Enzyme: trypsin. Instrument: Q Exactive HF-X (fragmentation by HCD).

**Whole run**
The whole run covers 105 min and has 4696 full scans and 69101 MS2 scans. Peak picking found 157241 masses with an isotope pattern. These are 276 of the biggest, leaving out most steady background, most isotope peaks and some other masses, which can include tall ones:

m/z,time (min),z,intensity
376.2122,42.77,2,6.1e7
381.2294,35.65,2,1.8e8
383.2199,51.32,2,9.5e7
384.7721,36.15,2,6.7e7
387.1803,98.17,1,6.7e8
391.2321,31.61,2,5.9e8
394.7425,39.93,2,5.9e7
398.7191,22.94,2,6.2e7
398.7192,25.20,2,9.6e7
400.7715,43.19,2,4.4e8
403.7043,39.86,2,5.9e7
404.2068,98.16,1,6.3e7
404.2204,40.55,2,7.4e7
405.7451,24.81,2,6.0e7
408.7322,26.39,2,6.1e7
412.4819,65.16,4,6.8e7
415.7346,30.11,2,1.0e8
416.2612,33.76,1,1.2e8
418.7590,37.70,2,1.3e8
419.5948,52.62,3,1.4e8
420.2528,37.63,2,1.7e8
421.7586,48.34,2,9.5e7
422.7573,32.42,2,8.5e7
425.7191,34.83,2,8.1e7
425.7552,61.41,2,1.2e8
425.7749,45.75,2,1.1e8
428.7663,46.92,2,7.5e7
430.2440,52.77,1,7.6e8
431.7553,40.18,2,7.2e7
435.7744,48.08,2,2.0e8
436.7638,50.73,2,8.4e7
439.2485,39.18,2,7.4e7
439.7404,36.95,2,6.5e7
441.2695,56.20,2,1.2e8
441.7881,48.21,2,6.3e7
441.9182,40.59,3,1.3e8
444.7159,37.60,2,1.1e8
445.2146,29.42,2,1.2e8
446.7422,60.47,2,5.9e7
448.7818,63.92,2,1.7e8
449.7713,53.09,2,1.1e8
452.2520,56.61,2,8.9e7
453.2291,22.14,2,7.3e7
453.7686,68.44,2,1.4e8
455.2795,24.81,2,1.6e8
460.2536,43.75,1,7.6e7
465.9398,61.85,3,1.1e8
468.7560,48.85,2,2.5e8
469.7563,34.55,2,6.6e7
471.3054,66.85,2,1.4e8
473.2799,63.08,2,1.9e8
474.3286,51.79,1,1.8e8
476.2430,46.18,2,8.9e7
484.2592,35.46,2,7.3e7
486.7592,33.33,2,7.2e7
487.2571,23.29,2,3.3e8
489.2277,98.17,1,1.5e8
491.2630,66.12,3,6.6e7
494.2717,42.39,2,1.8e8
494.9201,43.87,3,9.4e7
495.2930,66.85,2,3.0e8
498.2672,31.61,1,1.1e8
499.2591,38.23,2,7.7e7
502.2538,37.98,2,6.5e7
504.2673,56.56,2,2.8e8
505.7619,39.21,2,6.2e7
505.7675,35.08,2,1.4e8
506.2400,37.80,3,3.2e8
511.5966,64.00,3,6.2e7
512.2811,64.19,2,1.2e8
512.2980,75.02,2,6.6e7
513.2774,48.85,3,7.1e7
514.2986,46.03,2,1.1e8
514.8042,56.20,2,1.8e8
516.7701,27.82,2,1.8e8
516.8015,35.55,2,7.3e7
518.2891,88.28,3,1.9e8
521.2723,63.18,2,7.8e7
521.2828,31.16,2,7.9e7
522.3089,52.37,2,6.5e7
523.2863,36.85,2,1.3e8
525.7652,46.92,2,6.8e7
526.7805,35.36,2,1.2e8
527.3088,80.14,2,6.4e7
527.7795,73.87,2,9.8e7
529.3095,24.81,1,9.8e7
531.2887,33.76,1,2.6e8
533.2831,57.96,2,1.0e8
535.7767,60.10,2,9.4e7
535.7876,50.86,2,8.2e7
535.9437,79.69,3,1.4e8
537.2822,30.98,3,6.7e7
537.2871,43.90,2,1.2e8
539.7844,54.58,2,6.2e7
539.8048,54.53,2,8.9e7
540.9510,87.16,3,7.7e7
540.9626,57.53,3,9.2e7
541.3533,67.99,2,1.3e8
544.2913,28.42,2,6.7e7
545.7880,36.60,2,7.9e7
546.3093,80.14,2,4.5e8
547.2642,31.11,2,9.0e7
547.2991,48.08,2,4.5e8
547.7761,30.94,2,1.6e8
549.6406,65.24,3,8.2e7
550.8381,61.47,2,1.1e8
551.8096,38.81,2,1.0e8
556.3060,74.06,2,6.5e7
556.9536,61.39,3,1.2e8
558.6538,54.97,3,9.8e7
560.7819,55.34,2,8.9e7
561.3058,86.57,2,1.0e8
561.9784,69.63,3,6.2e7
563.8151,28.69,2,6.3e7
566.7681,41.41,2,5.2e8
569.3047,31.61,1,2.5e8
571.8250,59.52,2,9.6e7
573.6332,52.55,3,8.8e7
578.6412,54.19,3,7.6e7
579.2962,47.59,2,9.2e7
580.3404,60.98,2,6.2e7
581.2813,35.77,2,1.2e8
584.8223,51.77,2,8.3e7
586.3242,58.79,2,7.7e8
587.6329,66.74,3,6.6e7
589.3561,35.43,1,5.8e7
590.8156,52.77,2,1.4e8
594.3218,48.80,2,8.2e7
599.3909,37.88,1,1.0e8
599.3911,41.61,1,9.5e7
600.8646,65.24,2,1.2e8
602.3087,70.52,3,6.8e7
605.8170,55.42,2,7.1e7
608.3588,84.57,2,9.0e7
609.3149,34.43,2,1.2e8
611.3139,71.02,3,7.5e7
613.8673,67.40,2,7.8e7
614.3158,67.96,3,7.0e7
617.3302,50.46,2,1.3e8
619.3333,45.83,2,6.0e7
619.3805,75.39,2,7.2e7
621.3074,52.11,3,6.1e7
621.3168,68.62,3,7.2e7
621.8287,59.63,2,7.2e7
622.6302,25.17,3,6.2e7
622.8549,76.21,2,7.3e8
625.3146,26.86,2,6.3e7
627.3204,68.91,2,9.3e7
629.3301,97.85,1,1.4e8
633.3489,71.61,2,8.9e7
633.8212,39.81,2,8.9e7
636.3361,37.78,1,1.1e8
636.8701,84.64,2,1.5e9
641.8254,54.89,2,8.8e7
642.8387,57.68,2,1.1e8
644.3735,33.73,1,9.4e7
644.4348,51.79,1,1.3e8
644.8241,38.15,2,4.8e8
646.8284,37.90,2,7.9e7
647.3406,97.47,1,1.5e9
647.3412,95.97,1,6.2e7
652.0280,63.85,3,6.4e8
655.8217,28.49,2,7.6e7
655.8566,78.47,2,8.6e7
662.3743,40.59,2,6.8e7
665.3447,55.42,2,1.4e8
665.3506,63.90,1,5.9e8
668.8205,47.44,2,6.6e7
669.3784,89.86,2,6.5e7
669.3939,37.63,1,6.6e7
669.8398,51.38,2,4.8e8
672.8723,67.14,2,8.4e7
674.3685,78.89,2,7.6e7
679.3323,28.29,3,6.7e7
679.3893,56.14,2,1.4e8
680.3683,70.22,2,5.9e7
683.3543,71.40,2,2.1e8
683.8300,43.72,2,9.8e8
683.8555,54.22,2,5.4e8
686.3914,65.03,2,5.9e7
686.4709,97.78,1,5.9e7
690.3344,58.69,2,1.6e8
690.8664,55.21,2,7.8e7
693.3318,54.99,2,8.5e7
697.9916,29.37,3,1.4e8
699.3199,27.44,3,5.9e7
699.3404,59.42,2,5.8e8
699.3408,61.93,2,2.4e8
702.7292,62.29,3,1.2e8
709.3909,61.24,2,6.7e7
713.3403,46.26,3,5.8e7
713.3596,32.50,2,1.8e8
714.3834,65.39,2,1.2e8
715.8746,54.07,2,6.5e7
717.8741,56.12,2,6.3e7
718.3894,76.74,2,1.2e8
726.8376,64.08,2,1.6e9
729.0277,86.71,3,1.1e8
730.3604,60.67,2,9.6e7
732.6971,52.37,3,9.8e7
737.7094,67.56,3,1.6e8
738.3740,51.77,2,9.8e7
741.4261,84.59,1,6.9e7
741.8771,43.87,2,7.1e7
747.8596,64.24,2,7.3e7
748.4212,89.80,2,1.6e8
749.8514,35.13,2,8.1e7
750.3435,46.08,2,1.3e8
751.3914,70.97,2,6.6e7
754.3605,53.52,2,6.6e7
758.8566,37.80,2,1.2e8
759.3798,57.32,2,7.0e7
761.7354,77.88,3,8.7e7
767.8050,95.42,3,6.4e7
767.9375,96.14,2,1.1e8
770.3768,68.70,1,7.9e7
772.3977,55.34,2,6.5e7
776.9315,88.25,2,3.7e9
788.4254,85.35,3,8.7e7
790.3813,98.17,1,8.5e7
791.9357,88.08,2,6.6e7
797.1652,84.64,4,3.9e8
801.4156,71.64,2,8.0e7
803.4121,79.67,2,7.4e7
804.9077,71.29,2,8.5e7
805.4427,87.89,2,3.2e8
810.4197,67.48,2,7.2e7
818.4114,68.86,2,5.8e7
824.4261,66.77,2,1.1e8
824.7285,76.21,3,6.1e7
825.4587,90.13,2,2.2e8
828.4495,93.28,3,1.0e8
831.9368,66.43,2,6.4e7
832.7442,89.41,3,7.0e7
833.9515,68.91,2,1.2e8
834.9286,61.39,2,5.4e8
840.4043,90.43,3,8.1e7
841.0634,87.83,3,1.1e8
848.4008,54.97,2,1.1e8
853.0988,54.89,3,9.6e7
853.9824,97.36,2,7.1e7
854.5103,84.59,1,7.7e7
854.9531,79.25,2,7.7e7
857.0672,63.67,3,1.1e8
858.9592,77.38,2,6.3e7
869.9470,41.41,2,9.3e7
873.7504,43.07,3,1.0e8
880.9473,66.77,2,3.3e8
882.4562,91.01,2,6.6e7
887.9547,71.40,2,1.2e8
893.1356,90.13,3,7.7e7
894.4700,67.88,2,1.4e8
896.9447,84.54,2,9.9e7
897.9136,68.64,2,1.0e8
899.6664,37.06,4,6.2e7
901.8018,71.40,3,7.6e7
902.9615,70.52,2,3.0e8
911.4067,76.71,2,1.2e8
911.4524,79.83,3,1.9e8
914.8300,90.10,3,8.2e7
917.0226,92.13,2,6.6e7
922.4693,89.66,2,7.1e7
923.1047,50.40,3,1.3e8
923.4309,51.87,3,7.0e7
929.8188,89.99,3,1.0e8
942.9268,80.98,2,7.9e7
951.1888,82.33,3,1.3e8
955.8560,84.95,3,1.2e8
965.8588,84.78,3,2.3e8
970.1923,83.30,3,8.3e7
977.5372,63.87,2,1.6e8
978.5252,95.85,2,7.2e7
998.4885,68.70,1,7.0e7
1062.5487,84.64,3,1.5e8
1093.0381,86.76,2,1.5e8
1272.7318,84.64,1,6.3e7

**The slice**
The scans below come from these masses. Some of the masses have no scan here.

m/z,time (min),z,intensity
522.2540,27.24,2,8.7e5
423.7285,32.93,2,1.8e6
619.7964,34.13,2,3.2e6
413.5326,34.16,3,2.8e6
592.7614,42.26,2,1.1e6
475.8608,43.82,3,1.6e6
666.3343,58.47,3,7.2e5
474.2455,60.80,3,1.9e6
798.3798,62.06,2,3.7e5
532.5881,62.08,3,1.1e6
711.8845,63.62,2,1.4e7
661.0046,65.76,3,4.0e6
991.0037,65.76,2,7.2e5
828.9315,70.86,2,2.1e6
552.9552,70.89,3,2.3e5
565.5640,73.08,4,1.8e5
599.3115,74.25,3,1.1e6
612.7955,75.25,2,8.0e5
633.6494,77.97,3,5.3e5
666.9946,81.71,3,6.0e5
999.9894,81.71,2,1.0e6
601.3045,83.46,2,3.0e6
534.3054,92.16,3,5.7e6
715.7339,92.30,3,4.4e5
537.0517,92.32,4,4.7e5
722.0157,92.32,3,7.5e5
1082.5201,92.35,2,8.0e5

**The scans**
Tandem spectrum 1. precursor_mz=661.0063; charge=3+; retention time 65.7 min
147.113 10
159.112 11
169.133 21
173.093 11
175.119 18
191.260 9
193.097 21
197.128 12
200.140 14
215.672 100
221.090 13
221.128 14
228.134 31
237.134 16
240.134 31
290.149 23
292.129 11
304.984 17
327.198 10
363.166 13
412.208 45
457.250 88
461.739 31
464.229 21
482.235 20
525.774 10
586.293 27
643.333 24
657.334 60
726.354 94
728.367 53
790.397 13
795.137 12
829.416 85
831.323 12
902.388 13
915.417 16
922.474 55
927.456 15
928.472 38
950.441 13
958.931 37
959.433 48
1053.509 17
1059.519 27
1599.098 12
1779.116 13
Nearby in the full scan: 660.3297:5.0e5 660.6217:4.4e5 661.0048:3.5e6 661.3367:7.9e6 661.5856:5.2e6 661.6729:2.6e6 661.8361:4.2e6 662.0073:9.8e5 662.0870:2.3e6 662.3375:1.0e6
Top hit: HVTGSPFPVMVTAAEPANR (almost certain, 99%)
Peak labels:
175.12 → y1
457.25 → y4
586.29 → y5
657.33 → y6
728.37 → y7
829.42 → y8
928.47 → y9
1059.52 → y10
237.13 → b2
482.24 → b5
290.15 → b6++
726.35 → b7
412.21 → b8++
922.47 → b9
461.74 → b9++
1053.51 → b10
464.23 → b5-H2O
169.13 → int. PV-CO
173.09 → int. TA
197.13 → int. PV

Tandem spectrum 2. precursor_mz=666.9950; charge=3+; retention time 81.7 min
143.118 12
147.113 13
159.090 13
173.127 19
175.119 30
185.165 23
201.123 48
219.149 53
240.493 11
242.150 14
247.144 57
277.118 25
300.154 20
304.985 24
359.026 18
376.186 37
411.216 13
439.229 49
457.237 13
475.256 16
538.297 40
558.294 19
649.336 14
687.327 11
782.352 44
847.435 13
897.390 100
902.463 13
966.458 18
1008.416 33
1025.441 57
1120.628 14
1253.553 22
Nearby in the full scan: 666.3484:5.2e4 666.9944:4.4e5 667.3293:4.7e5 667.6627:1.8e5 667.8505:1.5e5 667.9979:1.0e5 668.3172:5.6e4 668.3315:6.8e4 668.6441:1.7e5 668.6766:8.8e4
Top hit: VFEVSLADLQDDEVTYR (almost certain, 99%)
Peak labels:
175.12 → y1
439.23 → y3
538.30 → y4
897.39 → y7
1025.44 → y8
1253.55 → y10
247.14 → b2
376.19 → b3
475.26 → b4
649.34 → y5-H2O
1008.42 → y8-NH3
457.24 → b4-H2O
219.15 → a2
173.13 → int. SL-CO
201.12 → int. SL
242.15 → int. LQ
277.12 → int. FE
300.15 → int. LAD

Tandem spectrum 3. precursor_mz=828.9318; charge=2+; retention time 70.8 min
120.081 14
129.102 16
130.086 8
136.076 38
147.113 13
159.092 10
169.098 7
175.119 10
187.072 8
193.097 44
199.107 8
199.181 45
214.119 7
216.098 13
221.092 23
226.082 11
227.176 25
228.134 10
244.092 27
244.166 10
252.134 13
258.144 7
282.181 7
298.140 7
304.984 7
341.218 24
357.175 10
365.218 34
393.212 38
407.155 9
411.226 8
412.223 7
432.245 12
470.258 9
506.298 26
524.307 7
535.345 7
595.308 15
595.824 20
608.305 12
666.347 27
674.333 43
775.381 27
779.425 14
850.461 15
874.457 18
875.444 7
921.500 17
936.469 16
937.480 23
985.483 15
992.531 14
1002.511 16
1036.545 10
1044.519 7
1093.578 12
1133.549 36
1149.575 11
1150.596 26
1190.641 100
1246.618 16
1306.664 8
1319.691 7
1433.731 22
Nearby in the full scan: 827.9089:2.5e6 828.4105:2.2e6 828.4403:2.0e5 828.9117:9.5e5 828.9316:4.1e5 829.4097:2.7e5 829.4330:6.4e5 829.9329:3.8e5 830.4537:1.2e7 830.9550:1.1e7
Top hit: EPALLMQVTPSDVEK (almost certain, 99%)
Peak labels:
147.11 → y1
674.33 → y6
775.38 → y7
874.46 → y8
1002.51 → y9
1133.55 → y10
1246.62 → y11
298.14 → b3
411.23 → b4
524.31 → b5
129.10 → y1-H2O
130.09 → y1-NH3
258.14 → y2-H2O
985.48 → y9-NH3
393.21 → b4-H2O
506.30 → b5-H2O
199.11 → a2
282.18 → int. PAL

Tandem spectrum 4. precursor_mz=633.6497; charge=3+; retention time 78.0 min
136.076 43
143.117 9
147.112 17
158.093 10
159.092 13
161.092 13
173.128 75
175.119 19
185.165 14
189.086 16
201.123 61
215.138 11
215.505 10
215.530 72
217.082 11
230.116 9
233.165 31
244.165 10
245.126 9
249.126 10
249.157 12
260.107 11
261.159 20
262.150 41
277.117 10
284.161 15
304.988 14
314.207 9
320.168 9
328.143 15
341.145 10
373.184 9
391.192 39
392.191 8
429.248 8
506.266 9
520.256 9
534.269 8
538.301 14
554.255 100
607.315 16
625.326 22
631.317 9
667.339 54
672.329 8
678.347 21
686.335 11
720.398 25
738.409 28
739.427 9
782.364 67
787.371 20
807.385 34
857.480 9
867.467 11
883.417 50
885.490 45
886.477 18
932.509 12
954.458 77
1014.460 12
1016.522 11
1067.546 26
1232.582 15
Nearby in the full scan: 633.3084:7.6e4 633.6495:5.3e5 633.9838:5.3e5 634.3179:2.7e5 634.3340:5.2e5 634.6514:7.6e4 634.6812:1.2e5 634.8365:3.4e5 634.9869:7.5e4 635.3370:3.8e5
Top hit: STLVHSLFMTDLYESR (almost certain, 99%)
Peak labels:
175.12 → y1
262.15 → y2
391.19 → y3
554.26 → y4
667.34 → y5
782.36 → y6
883.42 → y7
1014.46 → y8
189.09 → b2
538.30 → b5
625.33 → b6
738.41 → b7
885.49 → b8
1016.52 → b9
1232.58 → b11
158.09 → y1-NH3
245.13 → y2-NH3
373.18 → y3-H2O
672.33 → y11-H2O++
284.16 → b3-H2O
607.32 → b6-H2O
720.40 → b7-H2O
867.47 → b8-H2O
161.09 → a2
857.48 → a8
173.13 → int. SL-CO
201.12 → int. SL
215.14 → int. TL
217.08 → int. TD
233.17 → int. LF-CO
261.16 → int. LF
314.21 → int. TLV
136.08 → imm. Y

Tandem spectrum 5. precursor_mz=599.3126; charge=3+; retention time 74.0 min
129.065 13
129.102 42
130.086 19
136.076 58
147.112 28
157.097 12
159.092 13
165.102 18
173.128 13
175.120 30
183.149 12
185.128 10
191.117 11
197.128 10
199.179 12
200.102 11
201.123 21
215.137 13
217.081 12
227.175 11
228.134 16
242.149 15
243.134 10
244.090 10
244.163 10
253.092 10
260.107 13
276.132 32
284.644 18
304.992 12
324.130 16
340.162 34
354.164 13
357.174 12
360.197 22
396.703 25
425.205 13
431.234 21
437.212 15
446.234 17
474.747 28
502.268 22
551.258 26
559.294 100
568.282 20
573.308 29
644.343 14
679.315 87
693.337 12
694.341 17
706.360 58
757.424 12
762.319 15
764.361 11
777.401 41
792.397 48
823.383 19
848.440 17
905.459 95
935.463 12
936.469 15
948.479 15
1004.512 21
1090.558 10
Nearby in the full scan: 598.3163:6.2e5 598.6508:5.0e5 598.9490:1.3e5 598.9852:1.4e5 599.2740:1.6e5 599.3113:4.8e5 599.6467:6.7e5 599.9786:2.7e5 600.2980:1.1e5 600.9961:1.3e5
Top hit: DHALNQLVGAAFGAAGQR (almost certain, 99%)
Peak labels:
175.12 → y1
360.20 → y3
431.23 → y4
502.27 → y5
559.29 → y6
706.36 → y7
777.40 → y8
848.44 → y9
905.46 → y10
1004.51 → y11
253.09 → b2
324.13 → b3
437.21 → b4
551.26 → b5
276.13 → b5++
679.32 → b6
340.16 → b6++
792.40 → b7
396.70 → b7++
446.23 → b8++
948.48 → b9
474.75 → b9++
1090.56 → b11
129.07 → int. GA
129.10 → int. VG-CO
157.10 → int. VG
185.13 → int. AL
200.10 → int. GAA
228.13 → int. LN
242.15 → int. QL

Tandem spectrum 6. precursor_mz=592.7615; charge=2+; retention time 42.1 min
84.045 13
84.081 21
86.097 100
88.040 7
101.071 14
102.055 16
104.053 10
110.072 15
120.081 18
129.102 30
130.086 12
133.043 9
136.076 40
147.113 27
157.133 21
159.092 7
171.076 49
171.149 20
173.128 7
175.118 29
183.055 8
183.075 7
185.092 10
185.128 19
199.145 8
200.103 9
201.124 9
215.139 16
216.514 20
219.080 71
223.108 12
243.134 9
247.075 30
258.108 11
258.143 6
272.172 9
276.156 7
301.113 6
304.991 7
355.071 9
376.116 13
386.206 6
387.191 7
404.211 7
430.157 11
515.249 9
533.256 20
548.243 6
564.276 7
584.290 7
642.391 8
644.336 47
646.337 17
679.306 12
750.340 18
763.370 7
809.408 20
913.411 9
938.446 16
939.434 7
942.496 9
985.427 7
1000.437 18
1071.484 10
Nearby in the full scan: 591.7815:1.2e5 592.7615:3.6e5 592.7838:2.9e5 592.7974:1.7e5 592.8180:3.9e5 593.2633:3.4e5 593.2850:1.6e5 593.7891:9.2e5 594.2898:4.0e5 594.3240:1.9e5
Top hit: DMEYIEQEK (almost certain, 99%)
Peak labels:
147.11 → y1
276.16 → y2
404.21 → y3
533.26 → y4
646.34 → y5
809.41 → y6
938.45 → y7
247.08 → b2
376.12 → b3
129.10 → y1-H2O
130.09 → y1-NH3
258.14 → y2-H2O
386.21 → y3-H2O
387.19 → y3-NH3
515.25 → y4-H2O
88.04 → a1
219.08 → a2
215.14 → int. IE-CO
243.13 → int. IE
258.11 → int. EQ
84.05 → imm. E-H2O
84.08 → imm. K-NH3
86.10 → imm. L/I
101.07 → imm. Q
102.06 → imm. E
104.05 → imm. M
136.08 → imm. Y

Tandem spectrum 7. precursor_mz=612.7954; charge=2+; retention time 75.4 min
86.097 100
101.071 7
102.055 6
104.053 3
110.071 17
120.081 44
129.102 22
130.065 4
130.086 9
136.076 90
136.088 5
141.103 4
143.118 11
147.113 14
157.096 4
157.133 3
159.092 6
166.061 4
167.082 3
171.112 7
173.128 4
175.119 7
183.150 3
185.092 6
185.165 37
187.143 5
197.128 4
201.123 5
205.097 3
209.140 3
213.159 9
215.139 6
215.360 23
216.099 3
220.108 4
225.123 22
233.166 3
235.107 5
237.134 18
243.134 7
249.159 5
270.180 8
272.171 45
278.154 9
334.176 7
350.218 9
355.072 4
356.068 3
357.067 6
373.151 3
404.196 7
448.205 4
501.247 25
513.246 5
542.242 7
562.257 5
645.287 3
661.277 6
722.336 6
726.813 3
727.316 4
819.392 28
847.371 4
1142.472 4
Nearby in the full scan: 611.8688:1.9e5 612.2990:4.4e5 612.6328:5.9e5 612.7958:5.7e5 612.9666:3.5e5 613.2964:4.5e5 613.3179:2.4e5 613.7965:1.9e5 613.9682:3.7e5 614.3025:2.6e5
Top hit: (ac)-SLYPSLEDMK (more likely than not, 65%) or other (less likely, 35%)
Peak labels:
147.11 → y1
278.15 → y2
722.34 → y6
819.39 → y7
243.13 → b2
129.10 → y1-H2O
130.09 → y1-NH3
225.12 → b2-H2O
102.06 → a1
215.14 → a2
542.24 → int. PSLED
86.10 → imm. L/I
104.05 → imm. M
136.08 → imm. Y

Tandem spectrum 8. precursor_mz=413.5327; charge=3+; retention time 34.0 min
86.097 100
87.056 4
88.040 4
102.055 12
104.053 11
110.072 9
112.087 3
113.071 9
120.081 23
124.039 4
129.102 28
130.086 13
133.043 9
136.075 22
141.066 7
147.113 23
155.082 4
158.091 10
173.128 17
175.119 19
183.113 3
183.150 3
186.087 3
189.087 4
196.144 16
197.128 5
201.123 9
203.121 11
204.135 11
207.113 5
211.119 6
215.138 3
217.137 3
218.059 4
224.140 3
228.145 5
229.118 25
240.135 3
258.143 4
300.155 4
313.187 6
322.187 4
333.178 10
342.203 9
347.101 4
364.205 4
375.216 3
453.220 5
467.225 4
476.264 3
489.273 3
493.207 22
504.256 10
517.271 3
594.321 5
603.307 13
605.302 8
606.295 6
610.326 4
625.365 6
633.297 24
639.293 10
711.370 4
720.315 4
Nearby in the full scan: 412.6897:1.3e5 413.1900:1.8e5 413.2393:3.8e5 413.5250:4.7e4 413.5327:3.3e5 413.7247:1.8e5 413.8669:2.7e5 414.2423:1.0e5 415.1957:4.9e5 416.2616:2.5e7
Top hit: ARFEEIC(cam)GEK (almost certain, 99%)
Peak labels:
147.11 → y1
333.18 → y3
493.21 → y4
606.30 → y5
228.15 → b2
375.22 → b3
504.26 → b4
633.30 → b5
129.10 → y1-H2O
130.09 → y1-NH3
258.14 → y2-H2O
211.12 → b2-NH3
476.26 → a4
605.30 → a5
347.10 → int. C(cam)GE
86.10 → imm. L/I
102.06 → imm. E
112.09 → imm. R-NH3
120.08 → imm. F
133.04 → imm. C(cam)

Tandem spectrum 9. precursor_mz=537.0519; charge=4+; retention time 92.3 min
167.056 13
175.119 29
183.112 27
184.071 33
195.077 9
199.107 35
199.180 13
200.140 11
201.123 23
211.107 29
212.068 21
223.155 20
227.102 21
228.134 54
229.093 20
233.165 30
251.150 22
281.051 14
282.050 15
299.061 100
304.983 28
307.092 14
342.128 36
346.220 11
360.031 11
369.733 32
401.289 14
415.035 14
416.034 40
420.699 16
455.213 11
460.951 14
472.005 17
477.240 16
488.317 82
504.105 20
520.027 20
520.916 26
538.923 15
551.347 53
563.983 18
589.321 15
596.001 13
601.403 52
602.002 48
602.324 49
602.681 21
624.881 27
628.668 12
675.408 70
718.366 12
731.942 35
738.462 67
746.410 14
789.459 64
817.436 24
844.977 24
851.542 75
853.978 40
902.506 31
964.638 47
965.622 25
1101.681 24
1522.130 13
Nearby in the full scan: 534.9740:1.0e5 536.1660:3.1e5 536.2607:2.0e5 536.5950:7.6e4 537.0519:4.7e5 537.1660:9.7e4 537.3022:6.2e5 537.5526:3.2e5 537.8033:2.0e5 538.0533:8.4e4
Top hit: INNPEDITFHLLHLSLLR (almost certain, 99%)
Peak labels:
175.12 → y1
401.29 → y3
488.32 → y4
601.40 → y5
738.46 → y6
369.73 → y6++
851.54 → y7
964.64 → y8
1101.68 → y9
551.35 → y9++
624.88 → y10++
675.41 → y11++
731.94 → y12++
789.46 → y13++
853.98 → y14++
902.51 → y15++
602.00 → y15+++
228.13 → b2
844.98 → y14-H2O++
211.11 → b2-NH3
200.14 → a2
183.11 → int. LS-H2O
199.11 → int. PE-CO
201.12 → int. LS
223.16 → int. HL-CO
227.10 → int. PE
229.09 → int. NN
251.15 → int. HL
342.13 → int. PED
455.21 → int. PEDI

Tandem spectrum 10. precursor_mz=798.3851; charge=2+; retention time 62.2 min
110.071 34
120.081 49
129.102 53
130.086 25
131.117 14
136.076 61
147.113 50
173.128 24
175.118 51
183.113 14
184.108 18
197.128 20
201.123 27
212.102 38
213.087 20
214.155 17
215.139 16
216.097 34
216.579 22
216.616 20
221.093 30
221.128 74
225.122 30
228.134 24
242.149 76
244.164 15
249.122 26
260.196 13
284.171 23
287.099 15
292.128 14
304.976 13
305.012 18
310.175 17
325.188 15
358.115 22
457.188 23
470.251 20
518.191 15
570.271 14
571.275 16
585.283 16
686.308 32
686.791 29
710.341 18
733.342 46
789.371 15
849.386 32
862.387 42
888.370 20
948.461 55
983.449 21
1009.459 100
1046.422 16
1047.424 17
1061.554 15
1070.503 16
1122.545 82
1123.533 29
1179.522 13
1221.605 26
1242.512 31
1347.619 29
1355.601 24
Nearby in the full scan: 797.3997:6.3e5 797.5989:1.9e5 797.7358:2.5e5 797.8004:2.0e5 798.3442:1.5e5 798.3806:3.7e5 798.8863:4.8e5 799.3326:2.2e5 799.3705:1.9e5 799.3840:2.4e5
Top hit: TFGDNIVYTDWHK (highly likely, 90%)
Peak labels:
147.11 → y1
284.17 → y2
470.25 → y3
585.28 → y4
849.39 → y6
948.46 → y7
1061.55 → y8
1347.62 → y11
249.12 → b2
129.10 → y1-H2O
130.09 → y1-NH3
518.19 → b5-NH3
221.13 → a2
789.37 → prec-H2O++
287.10 → int. GDN
110.07 → imm. H
120.08 → imm. F
136.08 → imm. Y

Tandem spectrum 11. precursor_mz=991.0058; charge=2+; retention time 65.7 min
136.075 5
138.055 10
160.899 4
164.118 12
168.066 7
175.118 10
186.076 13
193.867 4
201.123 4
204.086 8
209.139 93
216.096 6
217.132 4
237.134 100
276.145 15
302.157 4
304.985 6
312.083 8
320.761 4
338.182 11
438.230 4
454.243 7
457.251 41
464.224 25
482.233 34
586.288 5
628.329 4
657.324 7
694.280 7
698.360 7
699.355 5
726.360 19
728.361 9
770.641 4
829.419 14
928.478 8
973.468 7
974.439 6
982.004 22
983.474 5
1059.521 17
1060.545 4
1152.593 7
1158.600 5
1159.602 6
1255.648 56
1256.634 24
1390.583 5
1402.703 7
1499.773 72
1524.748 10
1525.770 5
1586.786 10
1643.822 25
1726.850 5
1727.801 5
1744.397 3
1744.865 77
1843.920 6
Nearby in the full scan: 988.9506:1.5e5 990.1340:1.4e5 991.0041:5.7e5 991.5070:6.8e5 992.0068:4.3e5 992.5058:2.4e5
Same neutral mass as scan 1, at another charge and at about the same time. The peaks in common include scan 1's y1, y4, y5, y6, y7, y8, y9 and y10.
Top hit: HVTGSPFPVMVTAAEPANR (almost certain, 99%)
Peak labels:
175.12 → y1
457.25 → y4
586.29 → y5
657.32 → y6
728.36 → y7
829.42 → y8
928.48 → y9
1059.52 → y10
1158.60 → y11
1255.65 → y12
628.33 → y12++
1402.70 → y13
1499.77 → y14
1586.79 → y15
1643.82 → y16
1744.87 → y17
1843.92 → y18
237.13 → b2
338.18 → b3
482.23 → b5
726.36 → b7
1152.59 → b11
698.36 → b14++
1524.75 → b15
1726.85 → y17-H2O
464.22 → b5-H2O
209.14 → a2
454.24 → a5
982.00 → prec-H2O++
201.12 → int. VT
1159.60 → y11 isotope

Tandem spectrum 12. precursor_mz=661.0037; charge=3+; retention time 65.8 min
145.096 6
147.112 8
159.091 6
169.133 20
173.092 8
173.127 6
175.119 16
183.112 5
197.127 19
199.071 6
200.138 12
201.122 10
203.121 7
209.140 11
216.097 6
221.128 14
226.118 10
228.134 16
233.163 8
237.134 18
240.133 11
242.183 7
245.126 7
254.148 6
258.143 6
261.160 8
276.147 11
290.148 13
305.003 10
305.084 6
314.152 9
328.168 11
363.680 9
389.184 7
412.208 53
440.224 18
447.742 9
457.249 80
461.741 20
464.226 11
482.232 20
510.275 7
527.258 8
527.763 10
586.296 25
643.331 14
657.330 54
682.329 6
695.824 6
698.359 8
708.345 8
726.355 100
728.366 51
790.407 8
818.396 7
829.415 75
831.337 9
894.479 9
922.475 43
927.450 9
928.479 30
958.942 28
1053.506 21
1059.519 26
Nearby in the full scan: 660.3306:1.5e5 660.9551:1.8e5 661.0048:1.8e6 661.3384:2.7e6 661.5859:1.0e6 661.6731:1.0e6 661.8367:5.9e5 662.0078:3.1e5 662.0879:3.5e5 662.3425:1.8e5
The same neutral mass as scan 11, at another charge and at about the same time. Recurring here: scan 11's y1, y4, y5, y6, y7, y8, y9 and y10.
Top hit: HVTGSPFPVMVTAAEPANR (almost certain, 99%)
Peak labels:
175.12 → y1
457.25 → y4
586.30 → y5
657.33 → y6
728.37 → y7
829.42 → y8
928.48 → y9
1059.52 → y10
237.13 → b2
482.23 → b5
290.15 → b6++
726.36 → b7
363.68 → b7++
412.21 → b8++
922.48 → b9
461.74 → b9++
1053.51 → b10
527.26 → b10++
698.36 → b14++
440.22 → y4-NH3
464.23 → b5-H2O
708.35 → b7-H2O
209.14 → a2
894.48 → a9
145.10 → int. TA-CO
169.13 → int. PV-CO
173.09 → int. TA
173.13 → int. VT-CO
183.11 → int. VT-H2O
197.13 → int. PV
201.12 → int. VT
240.13 → int. VTG-H2O
245.13 → int. PF
258.14 → int. VTG
328.17 → int. PVM
527.76 → b10++ isotope

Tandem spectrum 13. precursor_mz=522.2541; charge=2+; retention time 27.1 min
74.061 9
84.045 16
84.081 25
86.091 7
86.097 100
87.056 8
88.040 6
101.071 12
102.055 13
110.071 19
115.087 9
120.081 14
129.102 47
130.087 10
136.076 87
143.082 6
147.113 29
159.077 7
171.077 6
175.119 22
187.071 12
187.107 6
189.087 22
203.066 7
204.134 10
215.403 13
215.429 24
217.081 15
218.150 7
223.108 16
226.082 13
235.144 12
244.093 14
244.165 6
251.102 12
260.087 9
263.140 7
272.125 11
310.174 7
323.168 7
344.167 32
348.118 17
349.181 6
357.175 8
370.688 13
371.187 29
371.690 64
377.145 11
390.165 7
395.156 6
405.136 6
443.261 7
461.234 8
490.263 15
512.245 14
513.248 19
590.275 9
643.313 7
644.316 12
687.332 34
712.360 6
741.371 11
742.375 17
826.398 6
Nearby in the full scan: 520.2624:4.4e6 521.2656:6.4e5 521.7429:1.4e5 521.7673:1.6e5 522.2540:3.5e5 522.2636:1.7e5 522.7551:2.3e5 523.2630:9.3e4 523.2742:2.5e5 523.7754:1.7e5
Top hit: QDLPEENAK (almost certain, 99%)
Peak labels:
147.11 → y1
218.15 → y2
461.23 → y4
590.28 → y5
687.33 → y6
344.17 → y6++
244.09 → b2
357.18 → b3
129.10 → y1-H2O
130.09 → y1-NH3
226.08 → b2-H2O
101.07 → a1
513.25 → prec-H2O++
84.05 → imm. E-H2O
84.08 → imm. K-NH3
86.10 → imm. L/I
87.06 → imm. N
88.04 → imm. D
102.06 → imm. E

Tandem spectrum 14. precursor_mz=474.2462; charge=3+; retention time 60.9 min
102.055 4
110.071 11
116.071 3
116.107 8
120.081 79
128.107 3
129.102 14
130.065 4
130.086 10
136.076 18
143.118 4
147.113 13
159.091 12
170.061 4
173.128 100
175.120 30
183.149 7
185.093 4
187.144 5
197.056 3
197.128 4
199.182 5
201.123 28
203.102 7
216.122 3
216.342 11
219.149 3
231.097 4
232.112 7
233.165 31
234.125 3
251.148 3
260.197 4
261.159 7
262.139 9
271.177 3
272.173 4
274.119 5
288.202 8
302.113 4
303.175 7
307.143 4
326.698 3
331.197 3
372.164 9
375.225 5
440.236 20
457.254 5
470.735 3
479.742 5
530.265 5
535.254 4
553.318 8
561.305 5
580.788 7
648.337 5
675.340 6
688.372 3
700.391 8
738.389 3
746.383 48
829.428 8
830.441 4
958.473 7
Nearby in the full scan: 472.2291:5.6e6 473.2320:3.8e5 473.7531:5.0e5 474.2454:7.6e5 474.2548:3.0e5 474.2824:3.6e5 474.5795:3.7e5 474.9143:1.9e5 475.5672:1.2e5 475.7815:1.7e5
Top hit: FLTTEEFIHGAR (almost certain, 99%)
Peak labels:
175.12 → y1
303.18 → y3
440.24 → y4
553.32 → y5
700.39 → y6
829.43 → y7
958.47 → y8
479.74 → y8++
530.27 → y9++
580.79 → y10++
261.16 → b2
470.74 → y8-H2O++
233.17 → a2
102.06 → imm. E
110.07 → imm. H
120.08 → imm. F

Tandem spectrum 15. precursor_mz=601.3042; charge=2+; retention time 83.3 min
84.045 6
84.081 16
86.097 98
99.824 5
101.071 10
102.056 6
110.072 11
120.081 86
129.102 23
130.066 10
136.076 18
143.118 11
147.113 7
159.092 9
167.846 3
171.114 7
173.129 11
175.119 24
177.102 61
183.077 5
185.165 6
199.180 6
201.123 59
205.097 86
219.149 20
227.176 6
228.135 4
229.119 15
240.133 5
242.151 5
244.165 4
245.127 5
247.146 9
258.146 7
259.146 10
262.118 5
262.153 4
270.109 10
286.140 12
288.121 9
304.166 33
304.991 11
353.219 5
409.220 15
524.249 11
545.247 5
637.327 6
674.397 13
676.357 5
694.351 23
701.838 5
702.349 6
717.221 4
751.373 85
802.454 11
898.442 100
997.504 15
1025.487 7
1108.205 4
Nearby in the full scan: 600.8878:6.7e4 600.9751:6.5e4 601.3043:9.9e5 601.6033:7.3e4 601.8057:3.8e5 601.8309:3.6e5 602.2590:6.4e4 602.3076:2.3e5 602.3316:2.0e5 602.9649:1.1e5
Top hit: GFVFGGLDFSR (almost certain, 99%)
Peak labels:
175.12 → y1
262.15 → y2
409.22 → y3
524.25 → y4
637.33 → y5
694.35 → y6
751.37 → y7
898.44 → y8
997.50 → y9
205.10 → b2
304.17 → b3
245.13 → y2-NH3
177.10 → a2
143.12 → int. GL-CO
171.11 → int. GL
201.12 → int. LD-CO
219.15 → int. FV-CO
228.14 → int. GGL
229.12 → int. LD
247.15 → int. FV
262.12 → int. FGG
286.14 → int. GLD
86.10 → imm. L/I
120.08 → imm. F

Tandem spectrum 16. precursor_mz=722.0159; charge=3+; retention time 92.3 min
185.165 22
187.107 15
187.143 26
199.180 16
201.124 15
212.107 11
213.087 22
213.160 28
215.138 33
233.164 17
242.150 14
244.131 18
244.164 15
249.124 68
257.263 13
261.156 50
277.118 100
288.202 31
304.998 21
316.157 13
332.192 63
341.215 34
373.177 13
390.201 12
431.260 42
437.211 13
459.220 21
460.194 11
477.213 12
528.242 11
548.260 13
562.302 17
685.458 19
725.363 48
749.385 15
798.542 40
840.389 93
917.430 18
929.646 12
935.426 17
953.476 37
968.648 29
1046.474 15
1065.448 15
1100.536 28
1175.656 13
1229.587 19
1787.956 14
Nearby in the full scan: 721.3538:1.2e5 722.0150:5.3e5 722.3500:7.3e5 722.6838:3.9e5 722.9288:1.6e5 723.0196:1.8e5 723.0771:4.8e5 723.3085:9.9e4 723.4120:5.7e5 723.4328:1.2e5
Top hit: FEITGSQATEFLDYMVANK (almost certain, 99%)
Peak labels:
261.16 → y2
332.19 → y3
431.26 → y4
562.30 → y5
725.36 → y6
840.39 → y7
953.48 → y8
1100.54 → y9
1229.59 → y10
277.12 → b2
390.20 → b3
244.13 → y2-NH3
917.43 → b9-H2O
1046.47 → b10-H2O
249.12 → a2
187.14 → int. IT-CO
215.14 → int. IT

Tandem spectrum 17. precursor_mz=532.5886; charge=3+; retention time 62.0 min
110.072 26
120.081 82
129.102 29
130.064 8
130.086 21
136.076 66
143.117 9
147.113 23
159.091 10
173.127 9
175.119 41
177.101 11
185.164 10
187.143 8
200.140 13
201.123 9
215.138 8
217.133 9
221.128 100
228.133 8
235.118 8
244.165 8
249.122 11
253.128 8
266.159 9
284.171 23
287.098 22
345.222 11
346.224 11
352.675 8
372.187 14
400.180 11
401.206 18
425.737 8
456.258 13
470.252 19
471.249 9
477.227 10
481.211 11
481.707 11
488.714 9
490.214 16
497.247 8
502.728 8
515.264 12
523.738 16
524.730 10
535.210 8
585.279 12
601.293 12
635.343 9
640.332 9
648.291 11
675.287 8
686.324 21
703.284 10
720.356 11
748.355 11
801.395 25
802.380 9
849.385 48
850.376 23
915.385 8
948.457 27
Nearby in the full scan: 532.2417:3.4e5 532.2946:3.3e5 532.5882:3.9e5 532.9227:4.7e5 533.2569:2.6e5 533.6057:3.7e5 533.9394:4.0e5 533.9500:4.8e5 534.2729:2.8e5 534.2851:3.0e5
The same neutral mass as scan 10, in a different charge state and at about the same time. Shared peaks include that scan's b2, y1, y2, y3, y4, y6 and y7.
Top hit: TFGDNIVYTDWHK (almost certain, 99%)
Peak labels:
147.11 → y1
284.17 → y2
470.25 → y3
585.28 → y4
686.32 → y5
849.39 → y6
948.46 → y7
249.12 → b2
535.21 → b5
648.29 → b6
129.10 → y1-H2O
130.09 → y1-NH3
266.16 → y2-H2O
221.13 → a2
200.14 → int. NI-CO
228.13 → int. NI
287.10 → int. GDN
400.18 → int. GDNI
110.07 → imm. H
120.08 → imm. F
136.08 → imm. Y
159.09 → imm. W

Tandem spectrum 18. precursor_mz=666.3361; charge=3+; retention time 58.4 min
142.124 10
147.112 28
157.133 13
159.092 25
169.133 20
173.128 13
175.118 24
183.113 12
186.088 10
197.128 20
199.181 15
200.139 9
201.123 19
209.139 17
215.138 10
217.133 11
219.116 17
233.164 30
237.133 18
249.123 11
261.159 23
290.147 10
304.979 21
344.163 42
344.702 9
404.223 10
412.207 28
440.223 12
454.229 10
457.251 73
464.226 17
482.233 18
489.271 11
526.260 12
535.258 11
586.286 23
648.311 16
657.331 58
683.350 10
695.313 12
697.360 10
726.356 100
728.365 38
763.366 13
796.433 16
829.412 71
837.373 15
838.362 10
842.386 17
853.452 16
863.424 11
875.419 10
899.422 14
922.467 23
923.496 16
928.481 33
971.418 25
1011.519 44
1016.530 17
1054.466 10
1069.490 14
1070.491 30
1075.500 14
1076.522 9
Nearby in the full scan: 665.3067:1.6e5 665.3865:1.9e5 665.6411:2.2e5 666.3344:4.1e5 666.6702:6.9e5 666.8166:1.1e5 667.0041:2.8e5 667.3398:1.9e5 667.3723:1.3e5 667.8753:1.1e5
Against scan 1, this peptide measures about 15.99 Da heavier. Shared peaks include scan 1's b9, y1, y4, y5, y6, y7, y8 and y9.
Top hit: HVTGSPFPVM(ox)VTAAEPANR (almost certain, 99%)
Peak labels:
175.12 → y1
457.25 → y4
586.29 → y5
657.33 → y6
728.37 → y7
829.41 → y8
928.48 → y9
237.13 → b2
482.23 → b5
290.15 → b6++
726.36 → b7
412.21 → b8++
922.47 → b9
535.26 → b10++
440.22 → y4-NH3
1011.52 → y10-CH4SO
464.23 → b5-H2O
209.14 → a2
169.13 → int. PV-CO
173.13 → int. VT-CO
183.11 → int. VT-H2O
186.09 → int. AN
197.13 → int. PV
201.12 → int. VT
344.16 → int. PVM(ox)
Apparently also in the isolation window: IFVEFSSASESK [z=2] - y1 147.11, b2 261.16, b4 489.27, y7 695.31, y8 842.39, y10 1070.49

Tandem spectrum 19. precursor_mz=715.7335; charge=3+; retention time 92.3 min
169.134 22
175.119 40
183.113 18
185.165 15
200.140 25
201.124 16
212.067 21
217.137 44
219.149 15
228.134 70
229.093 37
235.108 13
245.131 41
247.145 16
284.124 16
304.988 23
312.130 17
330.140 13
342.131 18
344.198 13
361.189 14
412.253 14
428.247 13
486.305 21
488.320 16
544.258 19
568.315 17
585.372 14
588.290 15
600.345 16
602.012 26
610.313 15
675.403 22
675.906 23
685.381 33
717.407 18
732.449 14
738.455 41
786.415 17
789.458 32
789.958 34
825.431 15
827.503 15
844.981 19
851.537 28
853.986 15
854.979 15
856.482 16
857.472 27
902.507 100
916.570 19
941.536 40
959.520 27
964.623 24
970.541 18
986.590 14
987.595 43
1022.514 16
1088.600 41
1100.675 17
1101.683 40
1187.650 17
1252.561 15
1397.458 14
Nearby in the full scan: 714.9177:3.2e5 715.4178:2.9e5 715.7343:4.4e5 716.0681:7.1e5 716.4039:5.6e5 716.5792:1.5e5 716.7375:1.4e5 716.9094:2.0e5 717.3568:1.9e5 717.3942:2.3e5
Same neutral mass as scan 9, at another charge and at about the same time. Recurring here: scan 9's y6, y7, y8, y9, y11++, y13++, y14++ and y15++.
Top hit: INNPEDITFHLLHLSLLR (almost certain, 99%)
Peak labels:
175.12 → y1
488.32 → y4
738.46 → y6
851.54 → y7
964.62 → y8
1101.68 → y9
675.40 → y11++
789.46 → y13++
853.99 → y14++
902.51 → y15++
959.52 → y16++
228.13 → b2
844.98 → y14-H2O++
200.14 → a2
675.91 → y11++ isotope
789.96 → y13++ isotope

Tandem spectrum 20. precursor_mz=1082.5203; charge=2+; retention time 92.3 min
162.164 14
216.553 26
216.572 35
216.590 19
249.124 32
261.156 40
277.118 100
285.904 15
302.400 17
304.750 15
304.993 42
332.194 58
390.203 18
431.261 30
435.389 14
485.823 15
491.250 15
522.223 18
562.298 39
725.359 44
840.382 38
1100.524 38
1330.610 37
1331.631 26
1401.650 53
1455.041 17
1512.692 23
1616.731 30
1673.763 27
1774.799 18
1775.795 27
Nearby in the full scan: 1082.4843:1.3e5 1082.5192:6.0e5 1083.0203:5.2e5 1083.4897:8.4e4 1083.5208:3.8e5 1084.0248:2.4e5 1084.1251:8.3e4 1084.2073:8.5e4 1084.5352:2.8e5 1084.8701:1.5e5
Same neutral mass as scan 16, in a different charge state and at about the same time. Recurring here: that scan's b3, y2, y3, y4, y5, y6, y7 and y9.
Top hit: FEITGSQATEFLDYMVANK (almost certain, 99%)
Peak labels:
261.16 → y2
332.19 → y3
431.26 → y4
562.30 → y5
725.36 → y6
840.38 → y7
1100.52 → y9
1330.61 → y11
1401.65 → y12
1616.73 → y14
1673.76 → y15
1774.80 → y16
277.12 → b2
390.20 → b3
491.25 → b4
1512.69 → y13-NH3
249.12 → a2
1775.80 → y16 isotope

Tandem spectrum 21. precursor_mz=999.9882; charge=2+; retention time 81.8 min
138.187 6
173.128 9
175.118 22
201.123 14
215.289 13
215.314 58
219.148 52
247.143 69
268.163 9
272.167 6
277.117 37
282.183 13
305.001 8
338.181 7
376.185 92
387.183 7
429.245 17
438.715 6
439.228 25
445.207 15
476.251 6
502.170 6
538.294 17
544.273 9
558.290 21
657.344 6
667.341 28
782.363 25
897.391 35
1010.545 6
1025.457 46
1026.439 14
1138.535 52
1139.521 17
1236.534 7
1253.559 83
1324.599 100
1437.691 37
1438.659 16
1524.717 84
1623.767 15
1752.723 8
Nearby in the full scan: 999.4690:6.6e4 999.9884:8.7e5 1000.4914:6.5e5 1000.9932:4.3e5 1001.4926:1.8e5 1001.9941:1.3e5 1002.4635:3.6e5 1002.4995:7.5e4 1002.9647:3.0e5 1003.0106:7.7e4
The same neutral mass as scan 2, in a different charge state and at about the same time. Recurring here: that scan's b2, b3, y1, y3, y4, y7, y8 and y10.
Top hit: VFEVSLADLQDDEVTYR (almost certain, 99%)
Peak labels:
175.12 → y1
338.18 → y2
439.23 → y3
538.29 → y4
667.34 → y5
782.36 → y6
897.39 → y7
1025.46 → y8
1138.54 → y9
1253.56 → y10
1324.60 → y11
1437.69 → y12
1524.72 → y13
1623.77 → y14
247.14 → b2
376.19 → b3
1236.53 → y10-NH3
544.27 → b5-H2O
219.15 → a2
173.13 → int. SL-CO
201.12 → int. SL
277.12 → int. FE
387.18 → int. SLAD

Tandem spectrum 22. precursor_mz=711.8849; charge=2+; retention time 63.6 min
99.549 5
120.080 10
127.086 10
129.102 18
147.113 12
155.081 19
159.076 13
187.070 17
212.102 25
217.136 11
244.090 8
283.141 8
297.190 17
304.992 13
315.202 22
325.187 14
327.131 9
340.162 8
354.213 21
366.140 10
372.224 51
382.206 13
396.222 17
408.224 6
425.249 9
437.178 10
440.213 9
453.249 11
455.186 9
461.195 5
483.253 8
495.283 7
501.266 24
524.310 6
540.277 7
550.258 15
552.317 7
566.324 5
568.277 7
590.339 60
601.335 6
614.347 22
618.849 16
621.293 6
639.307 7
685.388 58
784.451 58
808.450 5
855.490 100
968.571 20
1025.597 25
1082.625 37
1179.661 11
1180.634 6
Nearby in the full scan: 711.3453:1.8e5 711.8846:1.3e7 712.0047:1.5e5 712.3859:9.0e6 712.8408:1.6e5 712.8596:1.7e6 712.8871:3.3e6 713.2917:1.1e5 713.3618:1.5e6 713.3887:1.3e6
Top hit: DAGPGGLAVAIEGPAK (almost certain, 99%)
Peak labels:
147.11 → y1
315.20 → y3
372.22 → y4
501.27 → y5
614.35 → y6
685.39 → y7
784.45 → y8
855.49 → y9
968.57 → y10
1025.60 → y11
1082.63 → y12
1179.66 → y13
590.34 → y13++
618.85 → y14++
187.07 → b2
244.09 → b3
455.19 → b6
568.28 → b7
639.31 → b8
129.10 → y1-H2O
297.19 → y3-H2O
354.21 → y4-H2O
483.25 → y5-H2O
437.18 → b6-H2O
550.26 → b7-H2O
621.29 → b8-H2O
159.08 → a2
540.28 → a7
127.09 → int. GP-CO
155.08 → int. GP
212.10 → int. GPG
283.14 → int. AGPG
325.19 → int. PGGL
396.22 → int. PGGLA

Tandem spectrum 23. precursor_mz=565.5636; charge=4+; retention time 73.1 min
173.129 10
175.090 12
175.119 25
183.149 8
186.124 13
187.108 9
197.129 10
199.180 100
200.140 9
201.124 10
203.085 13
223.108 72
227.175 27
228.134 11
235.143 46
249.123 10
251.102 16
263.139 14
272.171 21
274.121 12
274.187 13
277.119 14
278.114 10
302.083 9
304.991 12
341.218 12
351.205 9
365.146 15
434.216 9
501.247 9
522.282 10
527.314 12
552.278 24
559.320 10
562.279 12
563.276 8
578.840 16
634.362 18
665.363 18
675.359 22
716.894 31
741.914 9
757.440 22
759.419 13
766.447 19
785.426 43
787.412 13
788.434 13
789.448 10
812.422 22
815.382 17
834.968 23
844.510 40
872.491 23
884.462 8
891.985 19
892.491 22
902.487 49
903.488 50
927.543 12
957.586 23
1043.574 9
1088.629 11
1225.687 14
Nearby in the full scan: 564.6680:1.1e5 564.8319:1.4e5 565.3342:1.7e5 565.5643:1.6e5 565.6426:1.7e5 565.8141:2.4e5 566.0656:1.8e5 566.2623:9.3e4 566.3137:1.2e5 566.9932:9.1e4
Top hit: LISYNVSTGVHMLPLYAKPR (almost certain, 99%)
Peak labels:
175.12 → y1
272.17 → y2
634.36 → y5
844.51 → y7
957.59 → y8
1088.63 → y9
1225.69 → y10
741.91 → y13++
785.43 → y14++
834.97 → y15++
891.99 → y16++
227.18 → b2
199.18 → a2
365.15 → int. SYN
892.49 → y16++ isotope

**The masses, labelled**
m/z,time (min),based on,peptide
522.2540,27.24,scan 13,QDLPEENAK
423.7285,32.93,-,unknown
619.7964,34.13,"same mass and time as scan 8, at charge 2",ARFEEIC(cam)GEK
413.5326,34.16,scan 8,ARFEEIC(cam)GEK
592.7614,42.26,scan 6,DMEYIEQEK
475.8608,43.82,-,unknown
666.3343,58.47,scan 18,HVTGSPFPVM(ox)VTAAEPANR
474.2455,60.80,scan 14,FLTTEEFIHGAR
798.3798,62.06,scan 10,TFGDNIVYTDWHK
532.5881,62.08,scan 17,TFGDNIVYTDWHK
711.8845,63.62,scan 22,DAGPGGLAVAIEGPAK
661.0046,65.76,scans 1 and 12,HVTGSPFPVMVTAAEPANR
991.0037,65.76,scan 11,HVTGSPFPVMVTAAEPANR
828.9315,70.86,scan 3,EPALLMQVTPSDVEK
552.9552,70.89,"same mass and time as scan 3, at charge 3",EPALLMQVTPSDVEK
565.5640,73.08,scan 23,LISYNVSTGVHMLPLYAKPR
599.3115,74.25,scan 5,DHALNQLVGAAFGAAGQR
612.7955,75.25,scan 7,(ac)-SLYPSLEDMK (uncertain)
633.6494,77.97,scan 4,STLVHSLFMTDLYESR
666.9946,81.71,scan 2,VFEVSLADLQDDEVTYR
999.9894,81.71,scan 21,VFEVSLADLQDDEVTYR
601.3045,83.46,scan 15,GFVFGGLDFSR
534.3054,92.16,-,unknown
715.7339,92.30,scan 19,INNPEDITFHLLHLSLLR
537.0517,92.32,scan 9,INNPEDITFHLLHLSLLR
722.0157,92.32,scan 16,FEITGSQATEFLDYMVANK
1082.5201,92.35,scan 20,FEITGSQATEFLDYMVANK